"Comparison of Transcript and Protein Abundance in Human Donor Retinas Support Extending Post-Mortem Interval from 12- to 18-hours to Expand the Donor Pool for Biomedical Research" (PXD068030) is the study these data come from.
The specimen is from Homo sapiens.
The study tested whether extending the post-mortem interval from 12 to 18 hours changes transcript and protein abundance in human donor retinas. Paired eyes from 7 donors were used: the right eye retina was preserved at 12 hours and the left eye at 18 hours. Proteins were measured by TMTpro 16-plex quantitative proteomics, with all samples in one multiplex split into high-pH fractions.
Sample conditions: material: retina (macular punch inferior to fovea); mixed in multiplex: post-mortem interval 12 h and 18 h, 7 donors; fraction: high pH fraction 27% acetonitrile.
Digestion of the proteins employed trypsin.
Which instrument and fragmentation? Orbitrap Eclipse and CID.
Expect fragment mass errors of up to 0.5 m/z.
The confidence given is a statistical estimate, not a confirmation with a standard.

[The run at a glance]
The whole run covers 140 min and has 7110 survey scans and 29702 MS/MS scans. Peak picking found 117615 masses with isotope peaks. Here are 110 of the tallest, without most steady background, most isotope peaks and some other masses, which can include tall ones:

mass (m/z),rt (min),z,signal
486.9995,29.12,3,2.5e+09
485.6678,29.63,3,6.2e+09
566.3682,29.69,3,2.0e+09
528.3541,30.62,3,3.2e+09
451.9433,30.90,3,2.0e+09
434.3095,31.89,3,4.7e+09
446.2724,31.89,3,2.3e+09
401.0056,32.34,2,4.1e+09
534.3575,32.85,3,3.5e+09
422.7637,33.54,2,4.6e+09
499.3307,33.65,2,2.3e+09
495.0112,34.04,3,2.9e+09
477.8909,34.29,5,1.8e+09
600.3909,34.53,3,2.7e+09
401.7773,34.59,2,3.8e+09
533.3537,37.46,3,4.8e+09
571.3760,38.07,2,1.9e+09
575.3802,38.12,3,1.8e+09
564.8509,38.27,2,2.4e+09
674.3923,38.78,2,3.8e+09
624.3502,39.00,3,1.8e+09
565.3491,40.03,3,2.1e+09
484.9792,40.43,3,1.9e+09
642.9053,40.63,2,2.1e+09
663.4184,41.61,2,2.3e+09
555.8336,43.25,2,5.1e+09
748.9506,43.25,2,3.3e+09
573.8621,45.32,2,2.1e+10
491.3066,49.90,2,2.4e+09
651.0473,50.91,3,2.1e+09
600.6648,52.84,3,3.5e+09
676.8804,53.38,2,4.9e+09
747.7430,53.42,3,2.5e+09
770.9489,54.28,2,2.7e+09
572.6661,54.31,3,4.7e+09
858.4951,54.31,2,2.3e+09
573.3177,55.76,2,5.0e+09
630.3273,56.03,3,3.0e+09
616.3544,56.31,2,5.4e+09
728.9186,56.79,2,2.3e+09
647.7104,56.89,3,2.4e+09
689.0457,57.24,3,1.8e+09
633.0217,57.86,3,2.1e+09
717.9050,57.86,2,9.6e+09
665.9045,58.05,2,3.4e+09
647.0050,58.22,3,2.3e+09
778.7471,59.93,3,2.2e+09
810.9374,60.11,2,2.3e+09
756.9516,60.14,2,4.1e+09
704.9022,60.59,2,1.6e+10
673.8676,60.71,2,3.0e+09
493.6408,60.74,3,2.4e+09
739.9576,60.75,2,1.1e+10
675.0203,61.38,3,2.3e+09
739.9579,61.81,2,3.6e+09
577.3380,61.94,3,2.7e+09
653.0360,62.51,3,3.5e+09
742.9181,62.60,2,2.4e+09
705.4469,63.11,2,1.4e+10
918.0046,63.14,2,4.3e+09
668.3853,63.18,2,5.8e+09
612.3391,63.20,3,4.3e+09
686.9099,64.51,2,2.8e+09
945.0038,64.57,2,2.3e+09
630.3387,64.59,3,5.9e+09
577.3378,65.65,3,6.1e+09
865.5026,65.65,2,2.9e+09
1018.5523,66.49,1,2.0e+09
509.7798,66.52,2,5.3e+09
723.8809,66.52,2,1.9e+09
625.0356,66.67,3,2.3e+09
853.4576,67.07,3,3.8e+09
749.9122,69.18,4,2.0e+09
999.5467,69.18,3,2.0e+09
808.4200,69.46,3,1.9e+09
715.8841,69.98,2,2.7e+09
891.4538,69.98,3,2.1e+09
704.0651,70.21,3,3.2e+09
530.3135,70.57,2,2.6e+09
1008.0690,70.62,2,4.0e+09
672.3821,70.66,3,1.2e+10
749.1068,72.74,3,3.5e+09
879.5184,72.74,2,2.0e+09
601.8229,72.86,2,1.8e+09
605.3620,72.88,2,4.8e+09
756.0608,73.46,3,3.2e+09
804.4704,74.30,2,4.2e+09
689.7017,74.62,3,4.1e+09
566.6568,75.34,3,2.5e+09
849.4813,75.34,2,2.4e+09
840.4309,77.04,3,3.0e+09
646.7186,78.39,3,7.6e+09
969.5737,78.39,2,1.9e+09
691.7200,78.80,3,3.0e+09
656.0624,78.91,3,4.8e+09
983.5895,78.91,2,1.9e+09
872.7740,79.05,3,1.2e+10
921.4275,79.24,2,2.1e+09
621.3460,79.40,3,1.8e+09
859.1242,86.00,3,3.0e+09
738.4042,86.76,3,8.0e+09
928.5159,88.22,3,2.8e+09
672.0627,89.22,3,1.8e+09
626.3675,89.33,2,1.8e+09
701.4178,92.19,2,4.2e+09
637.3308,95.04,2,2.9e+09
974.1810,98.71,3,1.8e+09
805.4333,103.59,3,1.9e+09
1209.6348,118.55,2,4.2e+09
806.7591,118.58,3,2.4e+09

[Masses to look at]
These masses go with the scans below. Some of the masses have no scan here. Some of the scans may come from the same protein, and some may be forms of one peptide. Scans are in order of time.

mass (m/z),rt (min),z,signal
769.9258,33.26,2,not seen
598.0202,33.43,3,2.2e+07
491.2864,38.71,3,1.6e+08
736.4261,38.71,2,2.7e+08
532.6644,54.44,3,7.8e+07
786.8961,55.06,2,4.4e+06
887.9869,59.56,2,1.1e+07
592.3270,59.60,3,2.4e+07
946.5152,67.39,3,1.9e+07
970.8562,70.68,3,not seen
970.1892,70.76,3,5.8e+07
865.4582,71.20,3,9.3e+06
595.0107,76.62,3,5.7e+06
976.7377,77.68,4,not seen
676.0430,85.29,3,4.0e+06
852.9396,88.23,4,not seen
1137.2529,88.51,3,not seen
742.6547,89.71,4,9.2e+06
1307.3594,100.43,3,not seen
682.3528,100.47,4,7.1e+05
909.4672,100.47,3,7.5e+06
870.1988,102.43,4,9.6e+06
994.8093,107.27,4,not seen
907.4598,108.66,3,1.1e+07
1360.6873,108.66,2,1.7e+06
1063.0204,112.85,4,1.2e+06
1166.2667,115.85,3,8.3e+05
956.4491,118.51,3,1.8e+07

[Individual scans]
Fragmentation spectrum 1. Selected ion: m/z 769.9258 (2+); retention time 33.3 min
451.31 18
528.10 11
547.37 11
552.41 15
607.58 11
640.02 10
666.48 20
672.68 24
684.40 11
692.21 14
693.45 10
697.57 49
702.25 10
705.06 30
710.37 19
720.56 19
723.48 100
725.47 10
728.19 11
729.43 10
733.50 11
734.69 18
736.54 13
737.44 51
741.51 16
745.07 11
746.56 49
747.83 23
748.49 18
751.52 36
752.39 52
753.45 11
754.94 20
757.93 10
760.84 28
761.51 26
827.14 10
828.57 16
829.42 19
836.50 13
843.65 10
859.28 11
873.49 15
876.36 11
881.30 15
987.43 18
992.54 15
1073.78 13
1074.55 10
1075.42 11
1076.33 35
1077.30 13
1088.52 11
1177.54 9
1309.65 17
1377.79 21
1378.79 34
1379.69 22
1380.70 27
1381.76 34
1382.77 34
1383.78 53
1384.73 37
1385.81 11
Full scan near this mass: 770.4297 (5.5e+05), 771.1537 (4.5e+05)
Fragment matches: 451.31 -> y1, 547.37 -> b3, 552.41 -> y2, 666.48 -> y3, 710.37 -> b4, 760.84 -> precursor-18^2, 829.42 -> y4, 873.49 -> b5, 987.43 -> b6, 992.54 -> y5, 1088.52 -> b7, 1177.54 -> y7
Plausible peptides:
1. [TMTpro]-GGQYYNTK[TMTpro]	0.90
Source protein: G-patch domain and KOW motifs-containing protein (GPKOW, Q92917)

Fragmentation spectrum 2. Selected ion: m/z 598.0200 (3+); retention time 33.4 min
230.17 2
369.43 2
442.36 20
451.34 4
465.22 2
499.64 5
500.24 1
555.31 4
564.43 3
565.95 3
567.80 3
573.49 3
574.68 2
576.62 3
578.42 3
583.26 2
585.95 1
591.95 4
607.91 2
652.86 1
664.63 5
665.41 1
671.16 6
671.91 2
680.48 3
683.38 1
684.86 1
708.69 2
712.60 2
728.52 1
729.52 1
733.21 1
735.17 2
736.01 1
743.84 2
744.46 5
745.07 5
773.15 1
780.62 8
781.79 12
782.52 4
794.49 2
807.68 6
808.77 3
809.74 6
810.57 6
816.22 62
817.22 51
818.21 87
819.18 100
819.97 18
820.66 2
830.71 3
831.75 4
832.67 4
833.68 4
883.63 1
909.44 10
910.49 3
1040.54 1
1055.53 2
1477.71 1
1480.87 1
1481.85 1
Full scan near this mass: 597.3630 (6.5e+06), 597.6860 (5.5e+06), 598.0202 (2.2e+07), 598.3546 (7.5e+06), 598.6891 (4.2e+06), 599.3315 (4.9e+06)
Fragment matches: 442.36 -> y2^2, 451.34 -> y1, 465.22 -> b1, 555.31 -> y4-18^2, 564.43 -> y4^2, 578.42 -> b2, 607.91 -> y5^2, 664.63 -> y6^2, 909.44 -> b5, 910.49 -> b5 M+1
Plausible peptides:
1. [TMTpro]-C[Carbamidomethyl]LSEDK[TMTpro]K[TMTpro]	0.90
Source protein: Cofilin-1 (CFL1, P23528)

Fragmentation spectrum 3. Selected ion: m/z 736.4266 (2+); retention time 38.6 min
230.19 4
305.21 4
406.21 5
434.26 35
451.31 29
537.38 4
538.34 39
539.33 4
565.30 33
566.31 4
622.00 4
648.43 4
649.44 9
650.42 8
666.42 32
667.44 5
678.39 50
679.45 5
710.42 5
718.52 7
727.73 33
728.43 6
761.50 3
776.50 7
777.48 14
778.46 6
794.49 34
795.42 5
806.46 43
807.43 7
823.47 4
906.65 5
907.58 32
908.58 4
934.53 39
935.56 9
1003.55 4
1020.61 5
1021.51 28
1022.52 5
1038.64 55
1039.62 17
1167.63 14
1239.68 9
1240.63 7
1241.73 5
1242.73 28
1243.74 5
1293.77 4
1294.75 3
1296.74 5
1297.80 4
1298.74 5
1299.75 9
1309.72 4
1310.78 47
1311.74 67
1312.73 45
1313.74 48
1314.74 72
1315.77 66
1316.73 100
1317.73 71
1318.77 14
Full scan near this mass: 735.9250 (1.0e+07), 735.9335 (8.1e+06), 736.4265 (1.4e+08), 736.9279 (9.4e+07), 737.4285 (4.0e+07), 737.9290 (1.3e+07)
Fragment matches: 406.21 -> a1, 434.26 -> b1, 451.31 -> y1, 537.38 -> a2, 538.34 -> y2, 539.33 -> y2 M+1, 565.30 -> b2, 566.31 -> b2 M+1, 648.43 -> y3-18, 649.44 -> y3-17, 666.42 -> y3, 667.44 -> y3 M+1, 678.39 -> b3, 679.45 -> b3 M+1, 727.73 -> precursor-18^2, 776.50 -> y4-18, 777.48 -> y4-17, 794.49 -> y4, 795.42 -> y4 M+1, 806.46 -> b4, 807.43 -> b4 M+1, 907.58 -> y5, 908.58 -> y5 M+1, 934.53 -> b5, 935.56 -> b5 M+1, 1003.55 -> b6-18, 1020.61 -> y6-18, 1021.51 -> b6, 1022.52 -> b6 M+1, 1038.64 -> y6, 1039.62 -> y6 M+1
Plausible peptides:
1. [TMTpro]-EMLQQSK[TMTpro]	0.99
Source protein: Heat shock protein HSP 90-alpha (HSP90AA1, P07900) (or a close relative)

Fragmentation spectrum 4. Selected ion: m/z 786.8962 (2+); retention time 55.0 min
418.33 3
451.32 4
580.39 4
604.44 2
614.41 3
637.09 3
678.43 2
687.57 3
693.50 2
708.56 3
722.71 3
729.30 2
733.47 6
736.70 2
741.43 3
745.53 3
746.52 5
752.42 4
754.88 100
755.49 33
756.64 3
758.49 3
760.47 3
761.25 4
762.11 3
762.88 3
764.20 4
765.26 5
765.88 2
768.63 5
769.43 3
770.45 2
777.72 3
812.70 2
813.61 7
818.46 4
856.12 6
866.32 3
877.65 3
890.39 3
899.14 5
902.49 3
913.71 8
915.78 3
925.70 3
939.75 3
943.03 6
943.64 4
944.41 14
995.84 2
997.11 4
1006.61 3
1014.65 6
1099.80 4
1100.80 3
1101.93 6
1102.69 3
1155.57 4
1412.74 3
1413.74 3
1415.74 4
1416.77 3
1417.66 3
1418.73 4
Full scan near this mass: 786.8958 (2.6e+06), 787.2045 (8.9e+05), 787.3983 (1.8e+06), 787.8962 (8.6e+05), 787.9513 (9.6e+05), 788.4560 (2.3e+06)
Fragment matches: 418.33 -> b1, 752.42 -> a4, 877.65 -> b5, 1006.61 -> b6, 1155.57 -> y9
Plausible peptides:
1. [TMTpro]-LTNFPEMM[Oxidation]NR	0.45
2. [TMTpro]-LTNFPEM[Oxidation]MNR	0.45
Same sequence; the site is what is uncertain.
Source protein: COP9 signalosome complex subunit 2 (COPS2, P61201)

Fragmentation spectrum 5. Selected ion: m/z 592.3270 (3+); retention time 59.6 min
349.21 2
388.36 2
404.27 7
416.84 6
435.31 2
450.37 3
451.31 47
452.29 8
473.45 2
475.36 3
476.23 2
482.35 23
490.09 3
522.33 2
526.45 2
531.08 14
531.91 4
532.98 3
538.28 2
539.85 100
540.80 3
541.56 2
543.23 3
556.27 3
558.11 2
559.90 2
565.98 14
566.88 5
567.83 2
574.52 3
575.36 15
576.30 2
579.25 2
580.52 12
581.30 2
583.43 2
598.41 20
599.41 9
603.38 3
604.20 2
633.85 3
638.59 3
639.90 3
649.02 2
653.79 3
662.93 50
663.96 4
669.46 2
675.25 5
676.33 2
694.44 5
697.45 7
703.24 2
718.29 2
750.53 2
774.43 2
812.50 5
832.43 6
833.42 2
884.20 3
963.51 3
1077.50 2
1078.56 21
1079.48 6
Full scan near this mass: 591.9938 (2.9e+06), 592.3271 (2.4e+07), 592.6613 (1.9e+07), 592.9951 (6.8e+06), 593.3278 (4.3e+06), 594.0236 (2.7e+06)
Fragment matches: 349.21 -> y3^2, 404.27 -> b1, 416.84 -> b5^2, 451.31 -> y1, 452.29 -> y1 M+1, 475.36 -> b2, 482.35 -> b6^2, 531.08 -> b7-18^2, 539.85 -> b7^2, 575.36 -> a3, 580.52 -> b8-18^2 or y2-18, 598.41 -> y2, 599.41 -> y2 M+1, 603.38 -> b3, 662.93 -> b9^2, 697.45 -> y3, 812.50 -> y4, 832.43 -> b5, 833.42 -> b5 M+1, 963.51 -> b6, 1078.56 -> b7, 1079.48 -> b7 M+1
Plausible peptides:
1. [TMTpro]-VAQDNMDVFK[TMTpro]	0.99
Source protein: Catenin alpha-2 (CTNNA2, P26232)

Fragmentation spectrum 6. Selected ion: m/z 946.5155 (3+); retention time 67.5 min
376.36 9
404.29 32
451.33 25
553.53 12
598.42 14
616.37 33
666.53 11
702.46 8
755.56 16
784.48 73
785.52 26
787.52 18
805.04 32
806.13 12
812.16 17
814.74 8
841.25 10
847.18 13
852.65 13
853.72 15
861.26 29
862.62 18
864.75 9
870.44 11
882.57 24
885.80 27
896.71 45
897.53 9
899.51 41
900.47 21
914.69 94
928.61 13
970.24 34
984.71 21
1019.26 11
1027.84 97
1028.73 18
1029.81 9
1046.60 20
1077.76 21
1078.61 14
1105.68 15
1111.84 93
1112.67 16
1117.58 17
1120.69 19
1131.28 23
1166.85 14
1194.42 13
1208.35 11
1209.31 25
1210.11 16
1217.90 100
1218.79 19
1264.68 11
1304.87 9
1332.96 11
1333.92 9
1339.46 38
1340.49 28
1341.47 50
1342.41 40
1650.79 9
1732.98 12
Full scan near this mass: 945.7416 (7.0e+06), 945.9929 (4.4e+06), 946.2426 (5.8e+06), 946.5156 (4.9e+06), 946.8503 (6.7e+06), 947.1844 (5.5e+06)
Fragment matches: 376.36 -> a1, 404.29 -> b1, 451.33 -> y1, 553.53 -> b5^2, 598.42 -> y2, 616.37 -> b3, 666.53 -> b7^2, 784.48 -> y4, 785.52 -> y4 M+1, 787.52 -> b9^2, 812.16 -> y16^3, 861.26 -> b10^2, 896.71 -> b11^2, 899.51 -> y5, 900.47 -> y5 M+1, 970.24 -> b12^2, 1027.84 -> b13^2, 1046.60 -> y6, 1105.68 -> b5, 1111.84 -> y14^2, 1117.58 -> y7, 1120.69 -> b15^2, 1194.42 -> b16^2, 1217.90 -> y16^2, 1264.68 -> y8, 1732.98 -> y12
Plausible peptides:
1. [TMTpro]-VPDGK[TMTpro]PENQFAFN[Deamidated]GEFK[TMTpro]	0.98
Source protein: Inorganic pyrophosphatase 2, mitochondrial (PPA2, Q9H2U2)

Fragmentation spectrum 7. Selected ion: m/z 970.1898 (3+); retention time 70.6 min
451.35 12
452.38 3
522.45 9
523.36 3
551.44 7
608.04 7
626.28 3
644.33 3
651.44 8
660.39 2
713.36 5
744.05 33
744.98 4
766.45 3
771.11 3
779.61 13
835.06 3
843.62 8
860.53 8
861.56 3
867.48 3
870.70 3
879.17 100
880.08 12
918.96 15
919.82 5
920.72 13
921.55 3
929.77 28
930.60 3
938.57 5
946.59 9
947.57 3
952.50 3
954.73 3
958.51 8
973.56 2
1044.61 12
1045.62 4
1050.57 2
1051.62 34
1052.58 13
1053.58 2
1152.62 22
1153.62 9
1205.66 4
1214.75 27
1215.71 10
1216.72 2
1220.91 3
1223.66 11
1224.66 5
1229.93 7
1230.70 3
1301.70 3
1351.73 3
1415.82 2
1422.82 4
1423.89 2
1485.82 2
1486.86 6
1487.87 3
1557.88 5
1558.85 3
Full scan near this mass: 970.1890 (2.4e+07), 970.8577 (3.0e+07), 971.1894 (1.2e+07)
Fragment matches: 451.35 -> y1, 452.38 -> y1 M+1, 522.45 -> y2, 523.36 -> y2 M+1, 651.44 -> y3, 660.39 -> b3, 744.05 -> b12^2, 766.45 -> y4, 779.61 -> b13^2, 860.53 -> b5, 861.56 -> b5 M+1, 867.48 -> y5, 879.17 -> b15^2, 920.72 -> b16-18^2, 929.77 -> b16^2, 946.59 -> y6-18, 973.56 -> b6, 1044.61 -> b7, 1045.62 -> b7 M+1, 1051.62 -> y7, 1052.58 -> y7 M+1, 1152.62 -> y8, 1153.62 -> y8 M+1, 1205.66 -> y9-18, 1214.75 -> b9, 1215.71 -> b9 M+1, 1223.66 -> y9, 1224.66 -> y9 M+1, 1301.70 -> b10, 1351.73 -> y10, 1415.82 -> b11, 1422.82 -> y11, 1423.89 -> y11 M+1, 1486.86 -> b12, 1487.87 -> b12 M+1, 1557.88 -> b13, 1558.85 -> b13 M+1
Plausible peptides:
1. [TMTpro]-QVQEAIAGISNAAQATSPTDEAK[TMTpro]	0.99
Source protein: Catenin alpha-2 (CTNNA2, P26232)

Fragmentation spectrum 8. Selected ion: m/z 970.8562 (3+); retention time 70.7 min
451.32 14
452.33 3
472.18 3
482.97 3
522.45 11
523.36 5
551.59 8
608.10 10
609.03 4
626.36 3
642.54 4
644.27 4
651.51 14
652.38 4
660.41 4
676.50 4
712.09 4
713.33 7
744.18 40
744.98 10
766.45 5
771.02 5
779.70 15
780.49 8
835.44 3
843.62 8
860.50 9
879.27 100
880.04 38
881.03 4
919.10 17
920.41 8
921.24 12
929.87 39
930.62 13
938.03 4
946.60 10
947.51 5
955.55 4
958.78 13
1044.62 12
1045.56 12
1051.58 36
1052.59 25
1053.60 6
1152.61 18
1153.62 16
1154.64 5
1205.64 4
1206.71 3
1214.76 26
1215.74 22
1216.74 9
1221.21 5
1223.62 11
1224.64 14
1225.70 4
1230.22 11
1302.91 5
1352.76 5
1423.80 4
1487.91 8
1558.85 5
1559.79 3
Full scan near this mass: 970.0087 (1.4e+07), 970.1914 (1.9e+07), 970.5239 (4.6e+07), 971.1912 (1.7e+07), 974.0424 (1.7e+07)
Fragment matches: 451.32 -> y1, 452.33 -> y1 M+1, 482.97 -> y6^2, 522.45 -> y2, 608.10 -> b9^2, 651.51 -> y3, 652.38 -> y3 M+1, 660.41 -> b3, 676.50 -> y10^2, 712.09 -> y11^2, 744.18 -> b12^2, 766.45 -> y4, 771.02 -> b13-18^2, 860.50 -> b5, 879.27 -> b15^2, 921.24 -> b16-18^2, 929.87 -> b16^2, 946.60 -> y6-18, 955.55 -> b6-18, 1044.62 -> b7, 1051.58 -> y7, 1052.59 -> y7 M+1, 1152.61 -> y8, 1153.62 -> y8 M+1, 1205.64 -> y9-18, 1214.76 -> b9, 1215.74 -> b9 M+1, 1221.21 -> b22-18^2, 1223.62 -> y9, 1230.22 -> b22^2 or y22-18^2, 1487.91 -> b12, 1558.85 -> b13, 1559.79 -> b13 M+1
Plausible peptides:
1. [TMTpro]-QVQEAIAGISN[Deamidated]AAQATSPTDEAK[TMTpro] selected as M+1	0.40
2. [TMTpro]-QVQEAIAGISNAAQATSPTDEAK[TMTpro] selected as M+2	0.35
A deamidated peptide is hard to tell from a heavier isotope of the unmodified one.
Source protein: Catenin alpha-2 (CTNNA2, P26232), if the peptide is right

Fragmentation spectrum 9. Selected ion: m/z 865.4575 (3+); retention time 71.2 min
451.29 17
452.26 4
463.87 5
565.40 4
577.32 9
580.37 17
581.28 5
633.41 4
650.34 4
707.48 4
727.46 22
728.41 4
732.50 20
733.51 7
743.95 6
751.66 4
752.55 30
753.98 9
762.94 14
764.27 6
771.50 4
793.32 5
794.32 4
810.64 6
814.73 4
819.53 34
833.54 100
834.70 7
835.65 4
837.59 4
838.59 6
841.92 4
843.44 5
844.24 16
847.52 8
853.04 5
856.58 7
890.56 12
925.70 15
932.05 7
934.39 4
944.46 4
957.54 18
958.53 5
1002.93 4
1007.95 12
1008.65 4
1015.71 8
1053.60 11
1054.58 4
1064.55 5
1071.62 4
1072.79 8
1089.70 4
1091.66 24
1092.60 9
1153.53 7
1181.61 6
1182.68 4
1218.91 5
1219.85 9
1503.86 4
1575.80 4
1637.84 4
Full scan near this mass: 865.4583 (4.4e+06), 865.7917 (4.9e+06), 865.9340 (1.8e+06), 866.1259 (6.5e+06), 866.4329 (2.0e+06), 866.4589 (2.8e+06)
Fragment matches: 451.29 -> y1, 452.26 -> y1 M+1, 580.37 -> y2, 581.28 -> y2 M+1, 633.41 -> b3, 650.34 -> y8^2, 707.48 -> y9^2, 727.46 -> y3, 728.41 -> y3 M+1, 732.50 -> b4, 733.51 -> b4 M+1, 753.98 -> b11-18^2, 771.50 -> y10^2, 819.53 -> b5 or b12^2, 853.04 -> y11^2, 856.58 -> y4, 890.56 -> b6, 925.70 -> b14-18^2, 932.05 -> y13^2, 957.54 -> y5, 958.53 -> y5 M+1, 1007.95 -> b15^2, 1053.60 -> b7, 1054.58 -> b7 M+1, 1072.79 -> b16^2, 1181.61 -> b8, 1182.68 -> b8 M+1, 1637.84 -> b12
Plausible peptides:
1. [TMTpro]-TNLVSAYQNNDITEFEK[TMTpro]	0.99
Source protein: COP9 signalosome complex subunit 2 (COPS2, P61201)

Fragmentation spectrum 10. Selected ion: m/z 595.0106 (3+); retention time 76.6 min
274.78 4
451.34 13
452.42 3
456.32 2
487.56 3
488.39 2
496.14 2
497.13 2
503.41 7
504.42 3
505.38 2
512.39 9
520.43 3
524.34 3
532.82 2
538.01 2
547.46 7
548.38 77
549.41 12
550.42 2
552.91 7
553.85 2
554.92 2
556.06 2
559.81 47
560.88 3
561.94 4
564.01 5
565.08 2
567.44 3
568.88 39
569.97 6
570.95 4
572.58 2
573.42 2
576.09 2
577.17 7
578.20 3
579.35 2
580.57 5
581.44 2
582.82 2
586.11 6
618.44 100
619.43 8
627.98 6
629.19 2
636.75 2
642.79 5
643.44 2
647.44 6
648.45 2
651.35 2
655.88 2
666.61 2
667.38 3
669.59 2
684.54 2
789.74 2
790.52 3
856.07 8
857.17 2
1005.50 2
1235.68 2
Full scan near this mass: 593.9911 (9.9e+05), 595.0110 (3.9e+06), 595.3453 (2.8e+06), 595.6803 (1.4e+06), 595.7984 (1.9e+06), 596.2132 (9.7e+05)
Fragment matches: 274.78 -> y2^2, 451.34 -> y1, 452.42 -> y1 M+1, 512.39 -> b6^2, 548.38 -> y2, 559.81 -> b7-18^2, 568.88 -> b7^2, 647.44 -> y3, 648.45 -> y3 M+1, 1235.68 -> b8
Plausible peptides:
1. [TMTpro]-EDMLETLVPK[TMTpro]	0.99
Source protein: G-patch domain and KOW motifs-containing protein (GPKOW, Q92917)

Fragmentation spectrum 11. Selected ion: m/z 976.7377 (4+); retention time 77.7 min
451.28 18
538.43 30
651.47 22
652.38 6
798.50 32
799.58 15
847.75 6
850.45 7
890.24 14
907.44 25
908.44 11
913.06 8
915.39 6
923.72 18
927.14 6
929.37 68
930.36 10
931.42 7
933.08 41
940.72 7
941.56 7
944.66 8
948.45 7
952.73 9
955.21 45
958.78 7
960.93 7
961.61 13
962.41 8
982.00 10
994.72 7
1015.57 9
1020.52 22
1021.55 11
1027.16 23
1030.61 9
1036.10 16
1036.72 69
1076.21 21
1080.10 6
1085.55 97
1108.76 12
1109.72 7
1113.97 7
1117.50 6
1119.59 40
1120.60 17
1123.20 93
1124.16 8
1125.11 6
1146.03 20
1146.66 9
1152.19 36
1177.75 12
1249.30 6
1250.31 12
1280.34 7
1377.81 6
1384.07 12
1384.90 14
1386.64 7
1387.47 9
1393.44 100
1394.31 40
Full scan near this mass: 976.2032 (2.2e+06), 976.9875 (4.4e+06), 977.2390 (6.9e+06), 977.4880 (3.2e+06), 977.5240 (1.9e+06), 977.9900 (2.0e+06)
Fragment matches: 451.28 -> y1, 538.43 -> y2, 651.47 -> y3, 652.38 -> y3 M+1, 798.50 -> y4, 799.58 -> y4 M+1, 850.45 -> b4, 907.44 -> b5, 908.44 -> b5 M+1, 929.37 -> y20^3, 933.08 -> b21^3, 961.61 -> y5, 982.00 -> b22^3, 1020.52 -> b6, 1021.55 -> b6 M+1, 1085.55 -> b24^3, 1119.59 -> b7, 1120.60 -> b7 M+1, 1123.20 -> b25^3, 1152.19 -> b26^3, 1177.75 -> b18^2, 1280.34 -> y18^2, 1393.44 -> y20^2
Plausible peptides:
1. [TMTpro]-C[Carbamidomethyl]QQEGLVPEGGVEEERDHWQQFYFLSK[TMTpro]	0.99
Source protein: F-box only protein 2 (FBXO2, Q9UK22)

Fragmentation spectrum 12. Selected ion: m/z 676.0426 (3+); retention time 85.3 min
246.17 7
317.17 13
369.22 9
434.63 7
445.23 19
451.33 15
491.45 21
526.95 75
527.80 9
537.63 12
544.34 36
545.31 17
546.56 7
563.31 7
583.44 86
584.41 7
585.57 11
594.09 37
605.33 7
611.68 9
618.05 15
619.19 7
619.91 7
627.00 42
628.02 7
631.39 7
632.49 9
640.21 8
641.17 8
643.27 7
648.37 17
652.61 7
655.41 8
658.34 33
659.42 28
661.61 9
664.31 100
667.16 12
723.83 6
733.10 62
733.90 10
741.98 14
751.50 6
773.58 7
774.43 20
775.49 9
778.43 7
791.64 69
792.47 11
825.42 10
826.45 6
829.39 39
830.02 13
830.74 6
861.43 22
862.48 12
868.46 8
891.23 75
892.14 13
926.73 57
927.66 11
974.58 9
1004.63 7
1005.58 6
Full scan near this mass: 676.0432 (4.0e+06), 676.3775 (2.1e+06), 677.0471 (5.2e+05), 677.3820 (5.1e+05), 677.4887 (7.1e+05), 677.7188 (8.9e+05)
Fragment matches: 246.17 -> y2, 317.17 -> y3, 445.23 -> y4, 491.45 -> b6^2, 526.95 -> b7^2, 544.34 -> y5, 545.31 -> y5 M+1, 583.44 -> b8^2, 618.05 -> b9-18^2, 627.00 -> b9^2, 655.41 -> y6-18, 664.31 -> b3-18, 733.10 -> b11-18^2, 741.98 -> b11^2, 774.43 -> y7, 775.49 -> y7 M+1, 791.64 -> b12^2, 861.43 -> y8, 862.48 -> y8 M+1, 868.46 -> b5, 891.23 -> b14^2, 926.73 -> b15^2, 974.58 -> y9
Plausible peptides:
1. [TMTpro]-VYDSVLALSTEVQAAR	0.99
Source protein: Claudin-5 (CLDN5, O00501)

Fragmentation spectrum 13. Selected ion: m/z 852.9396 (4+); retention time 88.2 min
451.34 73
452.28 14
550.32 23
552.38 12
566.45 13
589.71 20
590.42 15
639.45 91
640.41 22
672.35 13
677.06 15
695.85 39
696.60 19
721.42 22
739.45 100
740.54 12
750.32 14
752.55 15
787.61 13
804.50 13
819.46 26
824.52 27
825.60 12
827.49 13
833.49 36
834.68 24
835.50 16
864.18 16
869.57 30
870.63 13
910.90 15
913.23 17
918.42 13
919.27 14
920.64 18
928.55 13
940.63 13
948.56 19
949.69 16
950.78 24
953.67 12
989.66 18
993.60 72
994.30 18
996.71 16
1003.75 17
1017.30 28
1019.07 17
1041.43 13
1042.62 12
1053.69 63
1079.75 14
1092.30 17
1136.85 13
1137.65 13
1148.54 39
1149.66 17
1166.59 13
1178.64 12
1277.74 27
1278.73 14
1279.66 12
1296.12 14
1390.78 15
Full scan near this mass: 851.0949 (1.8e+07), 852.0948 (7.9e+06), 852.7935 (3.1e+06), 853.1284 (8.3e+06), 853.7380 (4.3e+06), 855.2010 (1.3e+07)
Fragment matches: 672.35 -> y6, 819.46 -> y7 or b4, 948.56 -> b5, 950.78 -> b10^2, 989.66 -> y9, 1079.75 -> b12^2, 1136.85 -> y10 or b13^2, 1166.59 -> y17^2, 1296.12 -> y19^2 or b16^2
Plausible peptides:
1. [TMTpro]-C[Carbamidomethyl]QILEEQDFK[TMTpro]EEDFGLFQLAGQR	0.90
Source protein: Glomulin (GLMN, Q92990)

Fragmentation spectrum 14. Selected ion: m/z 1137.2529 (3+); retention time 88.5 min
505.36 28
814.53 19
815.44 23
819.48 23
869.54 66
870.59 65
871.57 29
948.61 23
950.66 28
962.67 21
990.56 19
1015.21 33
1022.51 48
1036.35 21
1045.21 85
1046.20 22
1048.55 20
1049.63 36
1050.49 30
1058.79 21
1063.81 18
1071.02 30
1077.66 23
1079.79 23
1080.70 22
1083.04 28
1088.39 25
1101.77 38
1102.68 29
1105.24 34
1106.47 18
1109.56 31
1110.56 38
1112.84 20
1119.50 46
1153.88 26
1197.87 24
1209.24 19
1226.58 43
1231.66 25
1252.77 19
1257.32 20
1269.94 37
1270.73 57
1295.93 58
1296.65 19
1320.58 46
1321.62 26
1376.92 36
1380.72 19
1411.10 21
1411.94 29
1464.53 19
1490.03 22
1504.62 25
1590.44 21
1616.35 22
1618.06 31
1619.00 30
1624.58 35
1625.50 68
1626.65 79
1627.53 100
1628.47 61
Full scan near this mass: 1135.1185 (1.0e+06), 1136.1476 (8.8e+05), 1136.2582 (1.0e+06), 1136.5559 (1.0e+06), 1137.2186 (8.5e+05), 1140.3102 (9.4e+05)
Fragment matches: 819.48 -> y7 or b4, 948.61 -> b5, 950.66 -> b10^2, 962.67 -> y14-18^2, 1015.21 -> b11^2, 1045.21 -> y15^2, 1077.66 -> b6, 1079.79 -> b12^2, 1295.93 -> y19^2 or b16^2, 1320.58 -> b8, 1321.62 -> b8 M+1, 1380.72 -> y12, 1490.03 -> b19^2, 1618.06 -> b22^2
Plausible peptides:
1. [TMTpro]-C[Carbamidomethyl]QILEEQDFK[TMTpro]EEDFGLFQLAGQR selected as M+1	0.98
Source protein: Glomulin (GLMN, Q92990)

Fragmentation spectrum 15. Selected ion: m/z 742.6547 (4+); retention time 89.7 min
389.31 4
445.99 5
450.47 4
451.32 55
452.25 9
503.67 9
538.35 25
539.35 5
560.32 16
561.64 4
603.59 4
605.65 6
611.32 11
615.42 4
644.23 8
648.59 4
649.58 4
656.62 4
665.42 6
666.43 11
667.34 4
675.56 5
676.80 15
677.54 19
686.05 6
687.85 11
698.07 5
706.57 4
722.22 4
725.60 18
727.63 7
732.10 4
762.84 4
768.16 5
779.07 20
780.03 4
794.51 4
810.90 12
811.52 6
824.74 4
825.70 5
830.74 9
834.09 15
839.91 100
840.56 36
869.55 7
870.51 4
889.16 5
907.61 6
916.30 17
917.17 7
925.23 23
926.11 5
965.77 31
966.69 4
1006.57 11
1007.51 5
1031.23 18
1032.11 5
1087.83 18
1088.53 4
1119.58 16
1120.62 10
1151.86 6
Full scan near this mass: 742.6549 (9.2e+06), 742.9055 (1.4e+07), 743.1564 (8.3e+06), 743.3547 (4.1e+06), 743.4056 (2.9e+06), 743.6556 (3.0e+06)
Compared with scan 3, this peptide measures about 1495.75 Da heavier. Recurring here: that scan's y1, y2, y3, y4 and y5.
Fragment matches: 451.32 -> y1, 452.25 -> y1 M+1, 538.35 -> y2, 539.35 -> y2 M+1, 560.32 -> b3, 665.42 -> b10^2, 666.43 -> y3, 667.34 -> y3 M+1, 762.84 -> y10^2, 779.07 -> b12^2, 794.51 -> y4, 810.90 -> y11-18^2, 907.61 -> y5, 925.23 -> y13^2, 965.77 -> b15^2, 1006.57 -> b7, 1007.51 -> b7 M+1, 1031.23 -> b16^2, 1087.83 -> b17^2, 1119.58 -> b8, 1120.62 -> b8 M+1
Plausible peptides:
1. [TMTpro]-GVVDSEDLPLNISR[Deamidated]EMLQQSK[TMTpro]	0.75
2. [TMTpro]-GVVDSEDLPLN[Deamidated]ISREMLQQSK[TMTpro]	0.10
Same sequence; the site is what is uncertain.
Source protein: Heat shock protein HSP 90-alpha (HSP90AA1, P07900) (or a close relative)

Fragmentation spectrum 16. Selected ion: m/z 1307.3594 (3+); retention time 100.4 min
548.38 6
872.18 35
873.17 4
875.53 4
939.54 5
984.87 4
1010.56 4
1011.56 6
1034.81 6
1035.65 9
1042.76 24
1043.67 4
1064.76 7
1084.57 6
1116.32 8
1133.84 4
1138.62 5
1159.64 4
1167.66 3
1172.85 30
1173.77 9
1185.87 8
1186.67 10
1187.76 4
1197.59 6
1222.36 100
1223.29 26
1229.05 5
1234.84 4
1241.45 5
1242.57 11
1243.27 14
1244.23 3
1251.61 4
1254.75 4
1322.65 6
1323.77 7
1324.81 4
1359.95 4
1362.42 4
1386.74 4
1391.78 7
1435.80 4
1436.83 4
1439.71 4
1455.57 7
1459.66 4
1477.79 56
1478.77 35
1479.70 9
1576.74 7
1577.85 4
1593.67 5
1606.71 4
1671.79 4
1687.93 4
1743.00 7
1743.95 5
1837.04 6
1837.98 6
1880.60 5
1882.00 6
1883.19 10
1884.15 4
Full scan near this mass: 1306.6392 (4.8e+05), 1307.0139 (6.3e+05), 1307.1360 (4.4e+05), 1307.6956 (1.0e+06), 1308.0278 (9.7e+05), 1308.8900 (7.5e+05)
Fragment matches: 872.18 -> b9^2, 939.54 -> y5, 1010.56 -> y6, 1042.76 -> b12^2, 1084.57 -> b6, 1116.32 -> b13^2, 1138.62 -> y7, 1172.85 -> b14^2, 1197.59 -> b7, 1222.36 -> b15^2, 1251.61 -> y8, 1362.42 -> y18^2, 1391.78 -> b18^2, 1477.79 -> y10, 1478.77 -> y10 M+1, 1576.74 -> y11, 1577.85 -> y11 M+1, 1743.00 -> b9, 1743.95 -> b9 M+1, 1837.04 -> y13, 1837.98 -> y13 M+1
Plausible peptides:
1. [TMTpro]-WDEYGEIIK[TMTpro]PEDFLVPELQATEEEK[TMTpro]	0.99
Source protein: Cleavage and polyadenylation specificity factor subunit 2 (CPSF2, Q9P2I0)

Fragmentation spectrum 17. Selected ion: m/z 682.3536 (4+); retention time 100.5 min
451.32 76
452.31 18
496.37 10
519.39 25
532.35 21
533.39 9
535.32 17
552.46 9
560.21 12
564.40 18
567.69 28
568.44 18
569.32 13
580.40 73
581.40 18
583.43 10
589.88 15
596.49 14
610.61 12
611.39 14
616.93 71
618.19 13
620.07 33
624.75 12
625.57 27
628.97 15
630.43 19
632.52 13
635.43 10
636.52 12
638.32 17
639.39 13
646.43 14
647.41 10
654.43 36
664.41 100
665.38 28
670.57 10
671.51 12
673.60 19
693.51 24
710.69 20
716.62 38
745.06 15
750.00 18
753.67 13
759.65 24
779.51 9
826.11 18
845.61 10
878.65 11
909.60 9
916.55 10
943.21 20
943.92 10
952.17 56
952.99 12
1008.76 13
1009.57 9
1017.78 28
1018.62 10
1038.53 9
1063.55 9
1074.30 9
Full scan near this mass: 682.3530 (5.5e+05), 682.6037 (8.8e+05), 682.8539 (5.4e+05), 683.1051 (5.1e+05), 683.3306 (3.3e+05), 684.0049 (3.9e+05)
Fragment matches: 451.32 -> y1, 452.31 -> y1 M+1, 535.32 -> b2, 580.40 -> y2, 581.40 -> y2 M+1, 620.07 -> b8^2, 632.52 -> b3, 671.51 -> y8^2, 693.51 -> y3 or b9^2, 745.06 -> y9^2, 750.00 -> b10^2, 779.51 -> b4, 845.61 -> y11^2, 878.65 -> b12^2, 952.17 -> b13^2, 1017.78 -> b14^2, 1074.30 -> b15^2
Plausible peptides:
1. [TMTpro]-TEPFEENSFLEQFMIEK[TMTpro]	0.99
Source protein: Non-homologous end-joining factor 1 (NHEJ1, Q9H9Q4)

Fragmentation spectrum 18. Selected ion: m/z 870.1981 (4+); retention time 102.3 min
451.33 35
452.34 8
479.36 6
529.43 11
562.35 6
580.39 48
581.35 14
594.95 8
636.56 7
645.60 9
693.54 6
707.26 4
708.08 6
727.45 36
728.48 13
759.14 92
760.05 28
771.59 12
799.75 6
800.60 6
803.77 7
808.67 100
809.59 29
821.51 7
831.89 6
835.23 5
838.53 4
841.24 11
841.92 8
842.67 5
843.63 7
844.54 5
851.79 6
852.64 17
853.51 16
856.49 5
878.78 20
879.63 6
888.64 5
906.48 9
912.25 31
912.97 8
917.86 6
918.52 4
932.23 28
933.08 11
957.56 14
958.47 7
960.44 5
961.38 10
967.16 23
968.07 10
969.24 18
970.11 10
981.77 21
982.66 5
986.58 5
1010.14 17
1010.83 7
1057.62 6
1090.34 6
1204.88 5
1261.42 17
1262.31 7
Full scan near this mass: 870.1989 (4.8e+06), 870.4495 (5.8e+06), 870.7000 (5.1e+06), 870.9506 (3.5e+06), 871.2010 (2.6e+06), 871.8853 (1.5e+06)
Compared with scan 9, this peptide measures about 883.41 Da heavier. Shared peaks include that scan's y1, y2, y3, y5, y10^2 and y13^2.
Fragment matches: 451.33 -> y1, 452.34 -> y1 M+1, 479.36 -> y5^2, 529.43 -> b7^2, 562.35 -> y2-18, 580.39 -> y2, 581.35 -> y2 M+1, 645.60 -> b9^2, 727.45 -> y3, 728.48 -> y3 M+1, 759.14 -> b11^2, 771.59 -> y10^2, 808.67 -> b12^2, 838.53 -> y4-18, 888.64 -> y12^2, 932.23 -> y13^2, 957.56 -> y5, 958.47 -> y5 M+1, 969.24 -> b15^2, 981.77 -> y14^2, 986.58 -> b6, 1057.62 -> b7, 1261.42 -> b20^2
Plausible peptides:
1. [TMTpro]-NDPEILAMTNLVSAYQNNDITEFEK[TMTpro]	0.99
Source protein: COP9 signalosome complex subunit 2 (COPS2, P61201)

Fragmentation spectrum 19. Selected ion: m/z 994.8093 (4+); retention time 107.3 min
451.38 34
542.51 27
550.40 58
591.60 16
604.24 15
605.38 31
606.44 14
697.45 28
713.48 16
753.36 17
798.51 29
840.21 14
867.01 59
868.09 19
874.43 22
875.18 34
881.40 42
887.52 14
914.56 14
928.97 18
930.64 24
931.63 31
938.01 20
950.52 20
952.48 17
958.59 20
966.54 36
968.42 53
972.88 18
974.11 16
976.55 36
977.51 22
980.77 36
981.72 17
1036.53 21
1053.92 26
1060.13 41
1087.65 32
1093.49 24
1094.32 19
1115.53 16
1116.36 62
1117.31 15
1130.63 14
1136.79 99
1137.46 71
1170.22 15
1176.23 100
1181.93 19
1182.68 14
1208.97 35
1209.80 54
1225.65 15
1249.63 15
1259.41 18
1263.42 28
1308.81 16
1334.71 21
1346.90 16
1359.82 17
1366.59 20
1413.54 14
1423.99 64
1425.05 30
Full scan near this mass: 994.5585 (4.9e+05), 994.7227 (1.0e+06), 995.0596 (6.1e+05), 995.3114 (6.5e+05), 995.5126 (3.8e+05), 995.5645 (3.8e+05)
Fragment matches: 451.38 -> y1, 550.40 -> y2, 697.45 -> y3, 798.51 -> y4, 874.43 -> b10^2, 887.52 -> b5, 968.42 -> y21^3, 1116.36 -> b15^2, 1208.97 -> b17^2, 1259.41 -> b18^2, 1308.81 -> b19^2, 1359.82 -> y9, 1366.59 -> b20^2, 1423.99 -> b21^2
Plausible peptides:
1. [TMTpro]-NIILEEGK[TMTpro]EILVGDVGQTVDDPYATFVK[TMTpro] selected as M+1	0.90
Source protein: Cofilin-1 (CFL1, P23528)

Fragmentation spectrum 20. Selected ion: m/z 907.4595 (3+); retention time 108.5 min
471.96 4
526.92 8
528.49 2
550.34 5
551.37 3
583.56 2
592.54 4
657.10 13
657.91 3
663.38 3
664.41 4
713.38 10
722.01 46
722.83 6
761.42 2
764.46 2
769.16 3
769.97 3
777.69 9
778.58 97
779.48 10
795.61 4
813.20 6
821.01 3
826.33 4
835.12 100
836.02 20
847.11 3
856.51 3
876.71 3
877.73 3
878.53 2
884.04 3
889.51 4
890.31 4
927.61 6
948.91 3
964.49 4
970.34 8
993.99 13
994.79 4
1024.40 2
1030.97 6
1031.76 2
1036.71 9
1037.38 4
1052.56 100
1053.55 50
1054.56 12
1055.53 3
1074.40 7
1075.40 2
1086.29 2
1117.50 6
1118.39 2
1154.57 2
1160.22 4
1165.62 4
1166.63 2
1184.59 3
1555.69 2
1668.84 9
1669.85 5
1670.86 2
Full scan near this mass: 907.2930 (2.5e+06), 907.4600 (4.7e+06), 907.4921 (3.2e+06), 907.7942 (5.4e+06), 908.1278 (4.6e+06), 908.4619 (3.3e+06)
Fragment matches: 526.92 -> y8^2, 550.34 -> y4, 583.56 -> y9^2, 663.38 -> y5, 664.41 -> b3, 722.01 -> b9^2, 778.58 -> b10^2, 795.61 -> b4, 835.12 -> b11^2, 1052.56 -> y8, 1053.55 -> y8 M+1, 1165.62 -> y9, 1184.59 -> b7, 1555.69 -> b10, 1668.84 -> b11, 1669.85 -> b11 M+1
Plausible peptides:
1. [TMTpro]-VFIMDNC[Carbamidomethyl]EELIPEYLN[Deamidated]FIR	0.90
Source protein: Heat shock protein HSP 90-alpha (HSP90AA1, P07900)

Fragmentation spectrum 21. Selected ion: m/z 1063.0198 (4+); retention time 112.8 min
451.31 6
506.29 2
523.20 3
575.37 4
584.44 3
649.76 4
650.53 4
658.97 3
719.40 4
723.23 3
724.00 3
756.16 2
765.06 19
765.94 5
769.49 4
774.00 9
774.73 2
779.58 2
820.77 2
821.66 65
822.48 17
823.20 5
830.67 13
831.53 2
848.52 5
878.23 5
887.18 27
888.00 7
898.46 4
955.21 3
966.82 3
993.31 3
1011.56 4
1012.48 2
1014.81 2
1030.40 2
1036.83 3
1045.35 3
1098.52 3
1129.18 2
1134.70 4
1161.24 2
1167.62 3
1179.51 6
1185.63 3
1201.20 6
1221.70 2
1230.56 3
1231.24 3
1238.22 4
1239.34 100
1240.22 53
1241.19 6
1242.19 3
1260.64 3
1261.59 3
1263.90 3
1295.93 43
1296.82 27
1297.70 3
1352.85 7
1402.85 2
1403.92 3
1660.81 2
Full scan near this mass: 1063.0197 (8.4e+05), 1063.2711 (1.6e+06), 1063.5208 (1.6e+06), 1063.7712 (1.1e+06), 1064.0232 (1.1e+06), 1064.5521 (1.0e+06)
Fragment matches: 451.31 -> y1, 719.40 -> b4, 765.06 -> b11-18^2, 769.49 -> y4, 774.00 -> b11^2, 830.67 -> b12^2, 848.52 -> b5, 887.18 -> b13^2, 898.46 -> y5, 1011.56 -> b6, 1012.48 -> b6 M+1, 1098.52 -> b7, 1167.62 -> b8-18, 1185.63 -> b8, 1239.34 -> y18^2, 1295.93 -> y19^2, 1402.85 -> y21^2
Plausible peptides:
1. [TMTpro]-SDLVEYSSMETILPIMNQYTEIETC[Carbamidomethyl]VEC[Carbamidomethyl]SAK[TMTpro]	0.90
Source protein: Mitochondrial Rho GTPase 1 (RHOT1, Q8IXI2)

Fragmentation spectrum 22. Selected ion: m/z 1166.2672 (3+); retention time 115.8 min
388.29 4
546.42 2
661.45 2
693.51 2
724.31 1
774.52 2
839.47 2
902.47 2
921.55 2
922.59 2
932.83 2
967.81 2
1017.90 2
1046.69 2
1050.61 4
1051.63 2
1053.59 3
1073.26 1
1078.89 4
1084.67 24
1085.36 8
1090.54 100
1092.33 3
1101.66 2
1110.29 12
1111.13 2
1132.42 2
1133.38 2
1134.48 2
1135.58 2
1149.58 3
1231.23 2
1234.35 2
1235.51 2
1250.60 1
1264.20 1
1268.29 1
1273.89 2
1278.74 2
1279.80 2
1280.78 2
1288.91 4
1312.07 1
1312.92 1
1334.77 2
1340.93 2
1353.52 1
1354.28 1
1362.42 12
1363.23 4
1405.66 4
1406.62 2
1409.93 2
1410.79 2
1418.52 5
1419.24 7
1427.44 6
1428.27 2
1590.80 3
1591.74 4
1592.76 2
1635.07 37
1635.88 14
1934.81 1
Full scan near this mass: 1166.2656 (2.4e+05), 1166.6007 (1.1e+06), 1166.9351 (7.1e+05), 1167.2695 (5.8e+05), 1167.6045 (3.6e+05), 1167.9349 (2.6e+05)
Fragment matches: 661.45 -> y3, 902.47 -> b13-18^2, 921.55 -> y5, 922.59 -> y5 M+1, 1053.59 -> b16^2, 1090.54 -> b23^3, 1110.29 -> b17^2, 1149.58 -> y7, 1235.51 -> b8, 1279.80 -> b20-18^2, 1288.91 -> b20^2, 1362.42 -> b21^2, 1405.66 -> b10, 1406.62 -> b10 M+1, 1591.74 -> b11, 1592.76 -> b11 M+1, 1635.07 -> b23^2
Plausible peptides:
1. [TMTpro]-DNENDNQTGLWTELGNIENNFLK[TMTpro]PL	0.90
Source protein: Glomulin (GLMN, Q92990)

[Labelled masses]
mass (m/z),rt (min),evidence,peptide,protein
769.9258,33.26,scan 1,[TMTpro]-GGQYYNTK[TMTpro],GPKOW
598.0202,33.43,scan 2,[TMTpro]-C[Carbamidomethyl]LSEDK[TMTpro]K[TMTpro],CFL1
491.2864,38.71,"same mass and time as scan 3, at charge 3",[TMTpro]-EMLQQSK[TMTpro],HSP90AA1 (or a close relative)
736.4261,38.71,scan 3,[TMTpro]-EMLQQSK[TMTpro],HSP90AA1 (or a close relative)
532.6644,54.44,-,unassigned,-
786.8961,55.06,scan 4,[TMTpro]-LTNFPEMM[Oxidation]NR (site uncertain),COPS2
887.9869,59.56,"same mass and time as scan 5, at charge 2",[TMTpro]-VAQDNMDVFK[TMTpro],CTNNA2
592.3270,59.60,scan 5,[TMTpro]-VAQDNMDVFK[TMTpro],CTNNA2
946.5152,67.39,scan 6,[TMTpro]-VPDGK[TMTpro]PENQFAFN[Deamidated]GEFK[TMTpro],PPA2
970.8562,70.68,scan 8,[TMTpro]-QVQEAIAGISN[Deamidated]AAQATSPTDEAK[TMTpro] selected as M+1 (only a guess),"CTNNA2, if the peptide is right"
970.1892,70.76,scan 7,[TMTpro]-QVQEAIAGISNAAQATSPTDEAK[TMTpro],CTNNA2
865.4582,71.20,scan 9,[TMTpro]-TNLVSAYQNNDITEFEK[TMTpro],COPS2
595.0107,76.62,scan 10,[TMTpro]-EDMLETLVPK[TMTpro],GPKOW
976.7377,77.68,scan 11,[TMTpro]-C[Carbamidomethyl]QQEGLVPEGGVEEERDHWQQFYFLSK[TMTpro],FBXO2
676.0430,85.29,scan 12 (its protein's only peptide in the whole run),[TMTpro]-VYDSVLALSTEVQAAR,CLDN5 (rests on one peptide)
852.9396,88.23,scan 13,[TMTpro]-C[Carbamidomethyl]QILEEQDFK[TMTpro]EEDFGLFQLAGQR,GLMN
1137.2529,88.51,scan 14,[TMTpro]-C[Carbamidomethyl]QILEEQDFK[TMTpro]EEDFGLFQLAGQR selected as M+1,GLMN
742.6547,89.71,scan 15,[TMTpro]-GVVDSEDLPLNISR[Deamidated]EMLQQSK[TMTpro] (site uncertain),HSP90AA1 (or a close relative)
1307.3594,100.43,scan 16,[TMTpro]-WDEYGEIIK[TMTpro]PEDFLVPELQATEEEK[TMTpro],CPSF2
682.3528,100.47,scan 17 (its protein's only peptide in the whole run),[TMTpro]-TEPFEENSFLEQFMIEK[TMTpro],NHEJ1 (rests on one peptide)
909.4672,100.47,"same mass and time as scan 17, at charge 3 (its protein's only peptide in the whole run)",[TMTpro]-TEPFEENSFLEQFMIEK[TMTpro],NHEJ1 (rests on one peptide)
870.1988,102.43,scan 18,[TMTpro]-NDPEILAMTNLVSAYQNNDITEFEK[TMTpro],COPS2
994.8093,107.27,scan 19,[TMTpro]-NIILEEGK[TMTpro]EILVGDVGQTVDDPYATFVK[TMTpro] selected as M+1,CFL1
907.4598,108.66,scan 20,[TMTpro]-VFIMDNC[Carbamidomethyl]EELIPEYLN[Deamidated]FIR,HSP90AA1
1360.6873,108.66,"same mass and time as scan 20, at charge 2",[TMTpro]-VFIMDNC[Carbamidomethyl]EELIPEYLN[Deamidated]FIR,HSP90AA1
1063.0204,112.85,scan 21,[TMTpro]-SDLVEYSSMETILPIMNQYTEIETC[Carbamidomethyl]VEC[Carbamidomethyl]SAK[TMTpro],RHOT1
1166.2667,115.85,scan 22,[TMTpro]-DNENDNQTGLWTELGNIENNFLK[TMTpro]PL,GLMN
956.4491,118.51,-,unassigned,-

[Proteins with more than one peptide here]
- Scans 1 and 10: 2 peptides of G-patch domain and KOW motifs-containing protein (GPKOW, Q92917). These scans cover residues 373-380 and 407-416 of its 476 residues.
- Scans 2 and 19: 2 peptides of Cofilin-1 (CFL1, P23528). These scans cover residues 39-73 of its 166 residues.
- Scans 3, 15 and 20: 3 peptides of Heat shock protein HSP 90-alpha (HSP90AA1, P07900). These scans cover residues 368-407 of its 732 residues. 2 of the peptides could also come from a close relative.
- Scans 4, 9 and 18: 3 peptides of COP9 signalosome complex subunit 2 (COPS2, P61201). These scans cover residues 82-91 and 304-328 of its 443 residues.
- Scans 5 and 7: 2 peptides of Catenin alpha-2 (CTNNA2, P26232). These scans cover residues 246-268 and 477-486 of its 953 residues. Scan 8 may belong here too.
- Scans 13, 14 and 22: 2 peptides of Glomulin (GLMN, Q92990). These scans cover residues 13-35 and 485-509 of its 594 residues.